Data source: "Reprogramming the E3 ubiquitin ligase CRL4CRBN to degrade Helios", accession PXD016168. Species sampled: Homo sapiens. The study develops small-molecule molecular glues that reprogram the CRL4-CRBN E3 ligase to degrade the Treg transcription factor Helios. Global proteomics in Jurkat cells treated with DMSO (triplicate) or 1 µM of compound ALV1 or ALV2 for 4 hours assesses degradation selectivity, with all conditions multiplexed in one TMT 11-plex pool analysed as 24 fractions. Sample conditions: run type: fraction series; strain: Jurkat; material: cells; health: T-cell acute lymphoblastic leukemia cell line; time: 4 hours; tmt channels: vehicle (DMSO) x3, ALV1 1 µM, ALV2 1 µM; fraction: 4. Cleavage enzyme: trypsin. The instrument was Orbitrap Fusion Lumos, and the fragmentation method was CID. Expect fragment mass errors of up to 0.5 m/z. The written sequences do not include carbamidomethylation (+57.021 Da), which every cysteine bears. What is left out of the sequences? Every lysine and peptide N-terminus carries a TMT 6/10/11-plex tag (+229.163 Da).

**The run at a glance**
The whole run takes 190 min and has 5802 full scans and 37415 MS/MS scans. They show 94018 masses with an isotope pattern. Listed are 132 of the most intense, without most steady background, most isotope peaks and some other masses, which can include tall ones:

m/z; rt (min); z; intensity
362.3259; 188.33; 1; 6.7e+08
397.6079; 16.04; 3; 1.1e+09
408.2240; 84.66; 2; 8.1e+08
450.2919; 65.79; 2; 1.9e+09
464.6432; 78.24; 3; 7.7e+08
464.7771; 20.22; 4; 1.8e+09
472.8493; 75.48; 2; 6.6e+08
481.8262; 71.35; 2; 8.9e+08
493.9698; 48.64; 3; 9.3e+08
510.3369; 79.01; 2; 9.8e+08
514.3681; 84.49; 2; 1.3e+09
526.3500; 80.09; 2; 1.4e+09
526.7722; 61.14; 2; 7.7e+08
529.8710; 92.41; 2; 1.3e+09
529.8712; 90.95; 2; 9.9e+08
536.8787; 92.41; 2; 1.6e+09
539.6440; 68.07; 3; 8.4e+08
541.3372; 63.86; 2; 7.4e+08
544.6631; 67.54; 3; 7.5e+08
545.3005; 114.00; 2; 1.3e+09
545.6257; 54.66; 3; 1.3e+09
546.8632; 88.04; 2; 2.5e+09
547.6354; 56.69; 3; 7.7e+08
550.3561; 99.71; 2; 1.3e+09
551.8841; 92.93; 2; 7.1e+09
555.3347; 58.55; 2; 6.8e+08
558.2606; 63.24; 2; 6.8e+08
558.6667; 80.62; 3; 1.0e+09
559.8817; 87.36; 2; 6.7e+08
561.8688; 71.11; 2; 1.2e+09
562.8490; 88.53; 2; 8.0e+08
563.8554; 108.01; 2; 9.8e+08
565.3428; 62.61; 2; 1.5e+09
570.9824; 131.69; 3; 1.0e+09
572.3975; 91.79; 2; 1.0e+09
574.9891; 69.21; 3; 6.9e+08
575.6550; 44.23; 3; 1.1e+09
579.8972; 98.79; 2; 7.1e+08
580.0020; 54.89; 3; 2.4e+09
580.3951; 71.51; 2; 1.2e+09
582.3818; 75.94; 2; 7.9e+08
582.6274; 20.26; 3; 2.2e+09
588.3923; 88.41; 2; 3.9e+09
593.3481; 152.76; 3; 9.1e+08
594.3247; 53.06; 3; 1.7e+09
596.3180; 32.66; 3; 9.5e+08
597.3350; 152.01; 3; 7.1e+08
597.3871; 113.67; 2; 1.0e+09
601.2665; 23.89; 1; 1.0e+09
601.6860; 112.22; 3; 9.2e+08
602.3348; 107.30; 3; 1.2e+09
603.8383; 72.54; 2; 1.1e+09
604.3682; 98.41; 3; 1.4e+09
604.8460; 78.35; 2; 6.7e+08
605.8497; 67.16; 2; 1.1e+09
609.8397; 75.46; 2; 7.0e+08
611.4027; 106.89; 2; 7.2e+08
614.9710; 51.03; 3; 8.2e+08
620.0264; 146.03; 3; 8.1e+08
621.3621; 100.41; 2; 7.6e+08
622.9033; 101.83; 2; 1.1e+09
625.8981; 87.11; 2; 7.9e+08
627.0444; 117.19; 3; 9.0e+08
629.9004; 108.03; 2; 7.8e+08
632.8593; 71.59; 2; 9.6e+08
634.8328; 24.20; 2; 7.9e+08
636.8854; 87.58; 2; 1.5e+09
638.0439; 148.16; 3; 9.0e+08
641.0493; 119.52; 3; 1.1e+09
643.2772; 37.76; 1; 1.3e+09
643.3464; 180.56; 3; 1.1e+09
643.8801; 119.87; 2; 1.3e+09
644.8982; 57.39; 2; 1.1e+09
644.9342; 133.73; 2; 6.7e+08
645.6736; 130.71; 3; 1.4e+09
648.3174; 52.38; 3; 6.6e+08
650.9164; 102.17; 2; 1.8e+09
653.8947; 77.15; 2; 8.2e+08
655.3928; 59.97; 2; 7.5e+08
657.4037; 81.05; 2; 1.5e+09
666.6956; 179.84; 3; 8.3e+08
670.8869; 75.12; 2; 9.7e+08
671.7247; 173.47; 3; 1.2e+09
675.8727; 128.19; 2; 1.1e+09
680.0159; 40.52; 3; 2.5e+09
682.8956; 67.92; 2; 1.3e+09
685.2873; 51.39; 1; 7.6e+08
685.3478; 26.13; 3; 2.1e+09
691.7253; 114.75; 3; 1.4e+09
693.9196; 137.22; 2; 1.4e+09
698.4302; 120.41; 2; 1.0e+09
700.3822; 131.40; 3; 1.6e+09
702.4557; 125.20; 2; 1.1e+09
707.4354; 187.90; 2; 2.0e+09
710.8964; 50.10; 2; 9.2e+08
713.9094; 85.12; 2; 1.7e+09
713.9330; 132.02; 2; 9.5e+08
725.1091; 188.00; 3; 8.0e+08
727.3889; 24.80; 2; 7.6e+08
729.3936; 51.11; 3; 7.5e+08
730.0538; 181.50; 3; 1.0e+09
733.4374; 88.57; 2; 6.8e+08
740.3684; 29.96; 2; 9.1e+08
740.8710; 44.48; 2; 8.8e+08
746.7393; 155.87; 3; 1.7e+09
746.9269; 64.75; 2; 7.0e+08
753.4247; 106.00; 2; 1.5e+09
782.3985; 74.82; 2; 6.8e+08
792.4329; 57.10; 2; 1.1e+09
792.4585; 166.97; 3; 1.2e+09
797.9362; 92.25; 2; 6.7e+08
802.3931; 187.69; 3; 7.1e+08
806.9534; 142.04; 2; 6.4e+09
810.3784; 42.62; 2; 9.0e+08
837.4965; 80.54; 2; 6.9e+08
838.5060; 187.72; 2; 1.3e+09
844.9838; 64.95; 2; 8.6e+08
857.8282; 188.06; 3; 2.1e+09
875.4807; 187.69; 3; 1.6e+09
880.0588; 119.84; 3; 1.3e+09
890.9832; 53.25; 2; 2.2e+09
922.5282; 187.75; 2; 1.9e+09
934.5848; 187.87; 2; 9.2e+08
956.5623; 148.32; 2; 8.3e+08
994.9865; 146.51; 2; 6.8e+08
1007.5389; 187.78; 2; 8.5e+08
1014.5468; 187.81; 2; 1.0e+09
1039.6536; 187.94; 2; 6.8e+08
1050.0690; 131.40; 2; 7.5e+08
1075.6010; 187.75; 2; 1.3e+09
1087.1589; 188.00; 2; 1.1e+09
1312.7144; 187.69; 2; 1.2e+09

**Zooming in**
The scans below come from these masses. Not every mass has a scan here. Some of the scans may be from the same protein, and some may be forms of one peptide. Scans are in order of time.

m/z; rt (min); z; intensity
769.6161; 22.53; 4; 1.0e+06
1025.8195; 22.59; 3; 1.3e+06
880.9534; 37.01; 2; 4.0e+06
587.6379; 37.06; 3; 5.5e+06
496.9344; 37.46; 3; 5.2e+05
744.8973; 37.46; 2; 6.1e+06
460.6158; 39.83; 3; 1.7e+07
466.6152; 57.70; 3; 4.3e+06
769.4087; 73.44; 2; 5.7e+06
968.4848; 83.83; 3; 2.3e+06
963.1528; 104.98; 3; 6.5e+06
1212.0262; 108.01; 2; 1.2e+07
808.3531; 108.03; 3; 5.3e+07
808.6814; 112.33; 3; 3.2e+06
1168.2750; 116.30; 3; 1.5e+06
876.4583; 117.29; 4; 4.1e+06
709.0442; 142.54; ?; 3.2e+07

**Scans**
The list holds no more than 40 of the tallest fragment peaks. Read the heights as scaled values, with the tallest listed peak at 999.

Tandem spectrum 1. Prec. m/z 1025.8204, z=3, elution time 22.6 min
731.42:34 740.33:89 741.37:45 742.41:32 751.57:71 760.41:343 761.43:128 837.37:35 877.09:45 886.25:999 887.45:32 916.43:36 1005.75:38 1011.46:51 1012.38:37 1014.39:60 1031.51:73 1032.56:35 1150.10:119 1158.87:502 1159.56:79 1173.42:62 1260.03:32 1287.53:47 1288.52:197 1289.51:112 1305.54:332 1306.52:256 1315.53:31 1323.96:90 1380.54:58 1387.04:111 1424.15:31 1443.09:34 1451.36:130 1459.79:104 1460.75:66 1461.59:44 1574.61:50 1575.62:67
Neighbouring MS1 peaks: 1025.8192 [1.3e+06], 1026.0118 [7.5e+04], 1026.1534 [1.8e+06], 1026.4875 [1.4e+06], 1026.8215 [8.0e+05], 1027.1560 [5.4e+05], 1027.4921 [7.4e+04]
Matched peaks: 731.42 (y(6)+), 1305.54 (y(12)+), 1574.61 (y(15)+), 1158.87 (y(22)++), 1323.96 (y(26)++), 760.41 (b(6)+), 916.43 (b(8)+), 1031.51 (b(9)+), 751.57 (b(13)++), 886.25 (b(16)++), 1387.04 (b(26)++), 1451.36 (b(27)++), 1159.56 (y(11)-H2O+), 1287.53 (y(12)-H2O+), 1288.52 (y(12)-NH3+), 761.43 (b(6)+ isotope), 1032.56 (b(9)+ isotope), 1289.51 (y(12)-NH3+ isotope), 1306.52 (y(12)+ isotope)
Proposed peptides:
1. SLGASDGVDNTVRPGDQGSSSQPNSEER (prob. 90%)
Source protein: Holliday junction recognition protein (HJURP, Q8NCD3)

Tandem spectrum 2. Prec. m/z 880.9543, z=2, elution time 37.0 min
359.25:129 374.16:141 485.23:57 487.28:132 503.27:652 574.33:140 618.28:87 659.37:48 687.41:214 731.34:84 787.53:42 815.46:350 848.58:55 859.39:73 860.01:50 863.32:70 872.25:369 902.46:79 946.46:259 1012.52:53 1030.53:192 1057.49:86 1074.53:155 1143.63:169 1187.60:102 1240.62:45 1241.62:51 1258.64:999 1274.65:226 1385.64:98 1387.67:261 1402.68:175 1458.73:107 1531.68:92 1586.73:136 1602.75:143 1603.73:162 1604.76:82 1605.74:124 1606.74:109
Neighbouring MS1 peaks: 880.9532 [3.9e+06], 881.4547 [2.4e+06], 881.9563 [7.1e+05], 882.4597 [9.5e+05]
Matched peaks: 374.16 (y(3)+), 503.27 (y(4)+), 618.28 (y(5)+), 731.34 (y(6)+), 859.39 (y(7)+), 946.46 (y(8)+), 1074.53 (y(9)+), 1187.60 (y(10)+), 1274.65 (y(11)+), 1402.68 (y(12)+), 359.25 (b(1)+), 487.28 (b(2)+), 574.33 (b(3)+), 687.41 (b(4)+), 815.46 (b(5)+), 902.46 (b(6)+), 1030.53 (b(7)+), 1143.63 (b(8)+), 1258.64 (b(9)+), 1387.67 (b(10)+), 1458.73 (b(11)+), 1586.73 (b(12)+), 485.23 (y(4)-H2O+), 1057.49 (y(9)-NH3+), 1385.64 (y(12)-NH3+), 1012.52 (b(7)-H2O+), 1240.62 (b(9)-H2O+), 1241.62 (b(9)-NH3+), 659.37 (a(4)+), 787.53 (a(5)+), 872.25 (p-H2O++)
Proposed peptides:
1. EQSLQSQLDEAQR (prob. 99%)
Source protein: Centrosome-associated protein CEP250 (CEP250, Q9BV73)

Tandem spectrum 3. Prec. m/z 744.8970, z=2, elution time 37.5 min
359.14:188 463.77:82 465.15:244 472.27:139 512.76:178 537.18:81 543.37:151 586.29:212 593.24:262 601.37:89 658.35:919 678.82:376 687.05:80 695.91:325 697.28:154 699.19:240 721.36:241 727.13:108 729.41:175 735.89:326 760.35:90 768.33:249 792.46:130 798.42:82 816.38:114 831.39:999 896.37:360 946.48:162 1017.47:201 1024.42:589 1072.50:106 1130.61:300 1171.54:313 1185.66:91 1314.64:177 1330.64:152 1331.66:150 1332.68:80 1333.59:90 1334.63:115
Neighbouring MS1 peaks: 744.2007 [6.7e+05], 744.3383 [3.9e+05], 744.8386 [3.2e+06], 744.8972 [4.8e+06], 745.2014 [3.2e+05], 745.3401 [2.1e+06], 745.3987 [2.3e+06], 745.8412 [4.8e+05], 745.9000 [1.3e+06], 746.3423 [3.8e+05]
Matched peaks: 760.35 (y(6)+), 831.39 (y(7)+), 946.48 (y(8)+), 1017.47 (y(9)+), 1130.61 (y(10)+), 359.14 (b(1)+), 472.27 (b(2)+), 543.37 (b(3)+), 658.35 (b(4)+), 729.41 (b(5)+), 816.38 (b(6)+), 1072.50 (b(8)+), 1185.66 (b(9)+), 1314.64 (b(10)+), 798.42 (b(6)-H2O+), 735.89 (p-H2O++)
Proposed peptides:
1. ELADASQQLER (prob. 99%)
Source protein: Centrosome-associated protein CEP250 (CEP250, Q9BV73)

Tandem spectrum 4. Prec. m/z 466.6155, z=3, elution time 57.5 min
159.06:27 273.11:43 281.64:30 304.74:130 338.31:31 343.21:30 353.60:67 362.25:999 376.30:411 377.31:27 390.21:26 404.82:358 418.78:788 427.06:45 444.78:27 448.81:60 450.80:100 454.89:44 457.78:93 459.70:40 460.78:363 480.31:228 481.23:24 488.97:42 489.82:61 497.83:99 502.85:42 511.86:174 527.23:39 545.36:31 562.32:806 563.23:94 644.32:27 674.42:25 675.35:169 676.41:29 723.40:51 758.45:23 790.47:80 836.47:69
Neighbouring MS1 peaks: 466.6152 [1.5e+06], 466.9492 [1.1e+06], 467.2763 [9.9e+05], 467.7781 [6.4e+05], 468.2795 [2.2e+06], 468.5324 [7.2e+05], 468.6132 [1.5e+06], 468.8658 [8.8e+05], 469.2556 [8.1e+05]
Matched peaks: 376.30 (y(1)+), 562.32 (y(2)+), 281.64 (y(2)++), 675.35 (y(3)+), 338.31 (y(3)++), 790.47 (y(4)+), 459.70 (y(5)++), 343.21 (b(1)+), 480.31 (b(2)+), 304.74 (b(3)++), 723.40 (b(4)+), 362.25 (b(4)++), 836.47 (b(5)+), 418.78 (b(5)++), 511.86 (b(6)++), 545.36 (y(2)-NH3+), 450.80 (y(5)-H2O++), 502.85 (b(6)-H2O++), 460.78 (p-H2O+++), 159.06 (immonium W), 377.31 (y(1)+ isotope), 481.23 (b(2)+ isotope), 563.23 (y(2)+ isotope), 676.41 (y(3)+ isotope)
Proposed peptides:
1. LHQDLWK (prob. 99%)
Source protein: Centrosome-associated protein CEP250 (CEP250, Q9BV73)

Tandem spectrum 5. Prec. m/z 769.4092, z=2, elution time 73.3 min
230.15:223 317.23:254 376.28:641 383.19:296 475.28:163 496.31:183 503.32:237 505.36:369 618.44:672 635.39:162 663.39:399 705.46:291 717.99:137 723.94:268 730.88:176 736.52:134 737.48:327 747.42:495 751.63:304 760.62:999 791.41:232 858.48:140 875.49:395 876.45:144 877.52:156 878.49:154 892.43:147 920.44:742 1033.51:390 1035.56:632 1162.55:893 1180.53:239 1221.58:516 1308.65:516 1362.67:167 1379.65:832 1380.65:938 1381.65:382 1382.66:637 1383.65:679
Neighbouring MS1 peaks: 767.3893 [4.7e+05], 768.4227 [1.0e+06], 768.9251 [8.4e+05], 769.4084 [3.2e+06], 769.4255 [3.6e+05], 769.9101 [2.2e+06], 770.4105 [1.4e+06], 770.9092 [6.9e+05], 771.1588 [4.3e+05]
Matched peaks: 376.28 (y(1)+), 505.36 (y(2)+), 618.44 (y(3)+), 747.42 (y(4)+), 875.49 (y(5)+), 1035.56 (y(6)+), 1221.58 (y(7)+), 317.23 (b(1)+), 503.32 (b(2)+), 663.39 (b(3)+), 791.41 (b(4)+), 920.44 (b(5)+), 1033.51 (b(6)+), 1162.55 (b(7)+), 858.48 (y(5)-NH3+), 475.28 (a(2)+), 635.39 (a(3)+), 892.43 (a(5)+), 760.62 (p-H2O++), 876.45 (y(5)+ isotope)
Proposed peptides:
1. SWCQELEK (prob. 99%)
Source protein: Centrosome-associated protein CEP250 (CEP250, Q9BV73)

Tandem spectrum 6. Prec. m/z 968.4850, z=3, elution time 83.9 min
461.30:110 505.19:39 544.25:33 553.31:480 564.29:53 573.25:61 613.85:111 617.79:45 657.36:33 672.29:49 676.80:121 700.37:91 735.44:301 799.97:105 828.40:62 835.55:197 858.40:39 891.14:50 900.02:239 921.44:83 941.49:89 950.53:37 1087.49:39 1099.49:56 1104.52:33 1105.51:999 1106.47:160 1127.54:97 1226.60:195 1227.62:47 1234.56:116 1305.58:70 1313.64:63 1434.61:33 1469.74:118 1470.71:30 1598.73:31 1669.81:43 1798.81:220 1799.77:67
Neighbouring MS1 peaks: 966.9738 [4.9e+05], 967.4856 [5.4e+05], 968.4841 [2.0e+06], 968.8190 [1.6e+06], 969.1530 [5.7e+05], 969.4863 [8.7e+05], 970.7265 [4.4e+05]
Matched peaks: 505.19 (y(2)+), 921.44 (y(6)+), 461.30 (y(6)++), 1105.51 (y(8)+), 553.31 (y(8)++), 1234.56 (y(9)+), 617.79 (y(9)++), 1305.58 (y(10)+), 1434.61 (y(11)+), 544.25 (b(3)+), 700.37 (b(5)+), 828.40 (b(6)+), 941.49 (b(7)+), 1127.54 (b(9)+), 564.29 (b(9)++), 1226.60 (b(10)+), 613.85 (b(10)++), 1313.64 (b(11)+), 657.36 (b(11)++), 1469.74 (b(13)+), 735.44 (b(13)++), 1598.73 (b(14)+), 799.97 (b(14)++), 1669.81 (b(15)+), 835.55 (b(15)++), 1798.81 (b(16)+), 900.02 (b(16)++), 1087.49 (y(8)-H2O+), 676.80 (b(12)-H2O++), 891.14 (b(16)-H2O++), 573.25 (a(4)+), 672.29 (a(5)+), 1099.49 (a(9)+), 1106.47 (y(8)+ isotope), 1227.62 (b(10)+ isotope), 1470.71 (b(13)+ isotope), 1799.77 (b(16)+ isotope)
Proposed peptides:
1. GEQGVQLGEVSGVEAEPSPDGM[+15.9949]EK (prob. 99%)
Source protein: Centrosome-associated protein CEP250 (CEP250, Q9BV73)

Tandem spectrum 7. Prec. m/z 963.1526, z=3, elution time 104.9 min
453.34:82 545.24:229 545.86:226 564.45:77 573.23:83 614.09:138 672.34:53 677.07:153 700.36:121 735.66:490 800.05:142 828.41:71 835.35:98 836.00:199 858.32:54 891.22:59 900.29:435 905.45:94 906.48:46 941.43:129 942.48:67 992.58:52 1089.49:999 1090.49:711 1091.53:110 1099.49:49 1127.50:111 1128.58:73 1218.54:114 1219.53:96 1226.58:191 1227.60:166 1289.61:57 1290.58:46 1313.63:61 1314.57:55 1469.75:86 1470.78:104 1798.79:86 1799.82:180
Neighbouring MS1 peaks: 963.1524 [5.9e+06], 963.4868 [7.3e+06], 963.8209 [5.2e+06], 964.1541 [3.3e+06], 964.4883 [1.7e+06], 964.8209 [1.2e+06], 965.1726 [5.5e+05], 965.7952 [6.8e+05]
Relative to scan 6, this peptide measures about 16.00 Da lighter. Shared peaks include that scan's b(10)+, b(11)+, b(13)+, b(13)++, b(14)++, b(15)++, b(16)+ and b(16)++. Shifted by that mass, divided by the ion's charge: that scan's y(6)+ to 905.45, y(6)++ to 453.34, y(8)+ to 1089.49, y(8)++ to 545.24, y(9)+ to 1218.54.
Matched peaks: 905.45 (y(6)+), 453.34 (y(6)++), 992.58 (y(7)+), 1089.49 (y(8)+), 545.24 (y(8)++), 1218.54 (y(9)+), 1289.61 (y(10)+), 700.36 (b(5)+), 828.41 (b(6)+), 941.43 (b(7)+), 1127.50 (b(9)+), 564.45 (b(9)++), 1226.58 (b(10)+), 1313.63 (b(11)+), 1469.75 (b(13)+), 735.66 (b(13)++), 800.05 (b(14)++), 835.35 (b(15)++), 1798.79 (b(16)+), 900.29 (b(16)++), 677.07 (b(12)-H2O++), 573.23 (a(4)+), 672.34 (a(5)+), 1099.49 (a(9)+), 906.48 (y(6)+ isotope), 942.48 (b(7)+ isotope), 1090.49 (y(8)+ isotope), 1128.58 (b(9)+ isotope), 1219.53 (y(9)+ isotope), 1227.60 (b(10)+ isotope), 1290.58 (y(10)+ isotope), 1314.57 (b(11)+ isotope)
Proposed peptides:
1. GEQGVQLGEVSGVEAEPSPDGMEK (prob. 99%)
Source protein: Centrosome-associated protein CEP250 (CEP250, Q9BV73)

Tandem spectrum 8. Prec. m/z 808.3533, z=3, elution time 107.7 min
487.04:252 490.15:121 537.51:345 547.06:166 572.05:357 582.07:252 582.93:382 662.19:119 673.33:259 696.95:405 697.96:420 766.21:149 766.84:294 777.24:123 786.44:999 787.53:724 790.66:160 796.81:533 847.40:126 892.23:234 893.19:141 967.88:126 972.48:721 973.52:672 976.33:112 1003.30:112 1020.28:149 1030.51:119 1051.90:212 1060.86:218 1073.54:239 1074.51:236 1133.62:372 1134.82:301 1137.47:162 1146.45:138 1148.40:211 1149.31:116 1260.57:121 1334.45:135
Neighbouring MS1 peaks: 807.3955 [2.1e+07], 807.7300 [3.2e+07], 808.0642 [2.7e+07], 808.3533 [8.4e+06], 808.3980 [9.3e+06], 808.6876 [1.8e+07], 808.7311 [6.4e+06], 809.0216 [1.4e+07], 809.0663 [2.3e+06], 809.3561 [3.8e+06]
Matched peaks: 490.15 (y(5)+), 547.06 (y(6)+), 662.19 (y(7)+), 777.24 (y(8)+), 892.23 (y(9)+), 1020.28 (y(10)+), 1148.40 (y(11)+), 673.33 (b(4)+), 786.44 (b(5)+), 972.48 (b(6)+), 1073.54 (b(7)+), 766.84 (b(11)++), 967.88 (b(15)++), 1060.86 (b(17)++), 1146.45 (b(19)++), 1003.30 (y(10)-NH3+), 893.19 (y(9)+ isotope), 1149.31 (y(11)+ isotope)
Proposed peptides:
1. DNLTLWTSDQQDDDGGEGNN (prob. 99%)
Source protein: 14-3-3 protein gamma (YWHAG, P61981)

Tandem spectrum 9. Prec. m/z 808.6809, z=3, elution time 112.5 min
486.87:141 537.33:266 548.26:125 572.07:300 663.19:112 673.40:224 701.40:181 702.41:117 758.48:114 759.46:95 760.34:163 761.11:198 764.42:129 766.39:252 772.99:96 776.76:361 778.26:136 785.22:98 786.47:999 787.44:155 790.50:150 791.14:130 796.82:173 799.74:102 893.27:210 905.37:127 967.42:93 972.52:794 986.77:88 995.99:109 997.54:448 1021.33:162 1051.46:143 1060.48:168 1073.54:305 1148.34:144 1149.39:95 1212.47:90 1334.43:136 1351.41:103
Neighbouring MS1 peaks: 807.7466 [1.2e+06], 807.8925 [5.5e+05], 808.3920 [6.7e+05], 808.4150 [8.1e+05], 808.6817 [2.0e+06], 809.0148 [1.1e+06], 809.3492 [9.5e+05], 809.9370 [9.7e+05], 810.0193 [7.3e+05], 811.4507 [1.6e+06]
Compared with scan 8, the neutral mass is about 0.98 Da heavier. Shared peaks include scan 8's b(4)+, b(5)+, b(6)+, b(7)+, b(11)++, b(15)++ and b(17)++.
Matched peaks: 548.26 (y(6)+), 663.19 (y(7)+), 778.26 (y(8)+), 893.27 (y(9)+), 1021.33 (y(10)+), 1351.41 (y(13)+), 673.40 (b(4)+), 786.47 (b(5)+), 972.52 (b(6)+), 1073.54 (b(7)+), 766.39 (b(11)++), 967.42 (b(15)++), 995.99 (b(16)++), 1060.48 (b(17)++), 1334.43 (y(13)-NH3+), 1051.46 (b(17)-H2O++), 758.48 (a(5)+), 787.44 (b(5)+ isotope)
Proposed peptides:
1. DNLTLWTSDQQDDDGGEGN[+0.9840]N (prob. 50%)
2. DNLTLWTSDQQDDDGGEGNN[+0.9840] (prob. 45%)
Positional isomers that this scan does not fully resolve.
Source protein: 14-3-3 protein gamma (YWHAG, P61981)

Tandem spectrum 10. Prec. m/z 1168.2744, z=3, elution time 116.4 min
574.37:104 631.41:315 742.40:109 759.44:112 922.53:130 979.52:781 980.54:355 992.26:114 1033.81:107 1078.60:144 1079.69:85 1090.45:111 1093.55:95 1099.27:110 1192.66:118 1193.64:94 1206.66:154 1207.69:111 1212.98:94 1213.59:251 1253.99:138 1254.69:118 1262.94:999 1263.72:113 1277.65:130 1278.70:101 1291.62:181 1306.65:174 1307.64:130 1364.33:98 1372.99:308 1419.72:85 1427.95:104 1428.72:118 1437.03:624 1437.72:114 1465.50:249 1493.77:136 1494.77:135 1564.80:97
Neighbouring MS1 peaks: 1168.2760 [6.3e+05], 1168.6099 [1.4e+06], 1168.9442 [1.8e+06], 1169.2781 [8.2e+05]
Matched peaks: 574.37 (y(3)+), 631.41 (y(4)+), 759.44 (y(5)+), 922.53 (y(6)+), 979.52 (y(7)+), 1078.60 (y(8)+), 1192.66 (y(9)+), 1306.65 (y(10)+), 1419.72 (y(11)+), 1093.55 (b(8)+), 1206.66 (b(9)+), 1277.65 (b(10)+), 1493.77 (b(12)+), 992.26 (b(17)++), 1099.27 (b(19)++), 1213.59 (b(21)++), 1262.94 (b(22)++), 1291.62 (b(23)++), 1372.99 (b(24)++), 1437.03 (b(25)++), 1465.50 (b(26)++), 742.40 (y(5)-NH3+), 980.54 (y(7)+ isotope), 1079.69 (y(8)+ isotope), 1193.64 (y(9)+ isotope), 1207.69 (b(9)+ isotope), 1278.70 (b(10)+ isotope), 1307.64 (y(10)+ isotope), 1494.77 (b(12)+ isotope)
Proposed peptides:
1. HGIILNSEIATN[+0.9840]GETSDTLNNVGYQGPTK (prob. 80%)
2. HGIILN[+0.9840]SEIATNGETSDTLNNVGYQGPTK (prob. 5%)
Positional isomers that this scan does not fully resolve.
Source protein: Leucine-rich repeat flightless-interacting protein 1 (LRRFIP1, Q32MZ4)

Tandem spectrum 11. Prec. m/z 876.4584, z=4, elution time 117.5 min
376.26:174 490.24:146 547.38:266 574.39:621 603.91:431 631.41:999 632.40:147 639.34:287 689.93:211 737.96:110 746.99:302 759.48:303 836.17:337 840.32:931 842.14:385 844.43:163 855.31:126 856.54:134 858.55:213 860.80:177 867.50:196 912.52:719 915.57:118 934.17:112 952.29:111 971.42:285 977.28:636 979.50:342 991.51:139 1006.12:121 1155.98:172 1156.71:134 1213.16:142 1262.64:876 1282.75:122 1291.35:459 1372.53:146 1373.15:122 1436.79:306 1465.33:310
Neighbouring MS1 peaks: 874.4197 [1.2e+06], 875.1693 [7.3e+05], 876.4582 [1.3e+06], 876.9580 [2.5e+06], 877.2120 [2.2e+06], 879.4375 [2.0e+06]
Matched peaks: 376.26 (y(1)+), 574.39 (y(3)+), 631.41 (y(4)+), 759.48 (y(5)+), 979.50 (y(7)+), 490.24 (y(7)++), 977.28 (y(16)++), 1006.12 (y(17)++), 547.38 (b(8)++), 603.91 (b(9)++), 639.34 (b(10)++), 689.93 (b(11)++), 746.99 (b(12)++), 840.32 (b(14)++), 934.17 (b(16)++), 991.51 (b(17)++), 1155.98 (b(20)++), 1213.16 (b(21)++), 1262.64 (b(22)++), 1291.35 (b(23)++), 1372.53 (b(24)++), 1436.79 (b(25)++), 1465.33 (b(26)++)
Proposed peptides:
1. HGIILNSEIATNGETSDTLN[+0.9840]NVGYQGPTK (prob. 45%)
2. HGIILNSEIATN[+0.9840]GETSDTLNNVGYQGPTK (prob. 30%)
3. HGIILNSEIATNGETSDTLNN[+0.9840]VGYQGPTK (prob. 20%)
Positional isomers that this scan does not fully resolve.
Source protein: Leucine-rich repeat flightless-interacting protein 1 (LRRFIP1, Q32MZ4)

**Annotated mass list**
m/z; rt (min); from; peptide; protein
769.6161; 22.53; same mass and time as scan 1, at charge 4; SLGASDGVDNTVRPGDQGSSSQPNSEER; HJURP
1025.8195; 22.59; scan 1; SLGASDGVDNTVRPGDQGSSSQPNSEER; HJURP
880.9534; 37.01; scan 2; EQSLQSQLDEAQR; CEP250
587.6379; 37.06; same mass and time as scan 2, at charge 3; EQSLQSQLDEAQR; CEP250
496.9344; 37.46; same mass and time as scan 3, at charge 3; ELADASQQLER; CEP250
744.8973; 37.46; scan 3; ELADASQQLER; CEP250
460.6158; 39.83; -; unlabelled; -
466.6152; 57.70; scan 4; LHQDLWK; CEP250
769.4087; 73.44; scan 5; SWCQELEK; CEP250
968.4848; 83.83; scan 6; GEQGVQLGEVSGVEAEPSPDGM[+15.9949]EK; CEP250
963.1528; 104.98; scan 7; GEQGVQLGEVSGVEAEPSPDGMEK; CEP250
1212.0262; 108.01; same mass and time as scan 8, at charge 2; DNLTLWTSDQQDDDGGEGNN; YWHAG
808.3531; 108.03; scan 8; DNLTLWTSDQQDDDGGEGNN; YWHAG
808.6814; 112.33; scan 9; DNLTLWTSDQQDDDGGEGN[+0.9840]N (site uncertain); YWHAG
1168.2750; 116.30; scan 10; HGIILNSEIATN[+0.9840]GETSDTLNNVGYQGPTK (site uncertain); LRRFIP1
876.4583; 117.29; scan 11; HGIILNSEIATNGETSDTLN[+0.9840]NVGYQGPTK (site uncertain); LRRFIP1
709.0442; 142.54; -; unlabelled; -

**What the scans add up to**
- Scans 2, 3, 4, 5, 6 and 7: 5 peptides of Centrosome-associated protein CEP250 (CEP250, Q9BV73). These scans cover residues 68-75, 940-950, 1248-1254, 1798-1810 and 2242-2265 of its 2442 residues.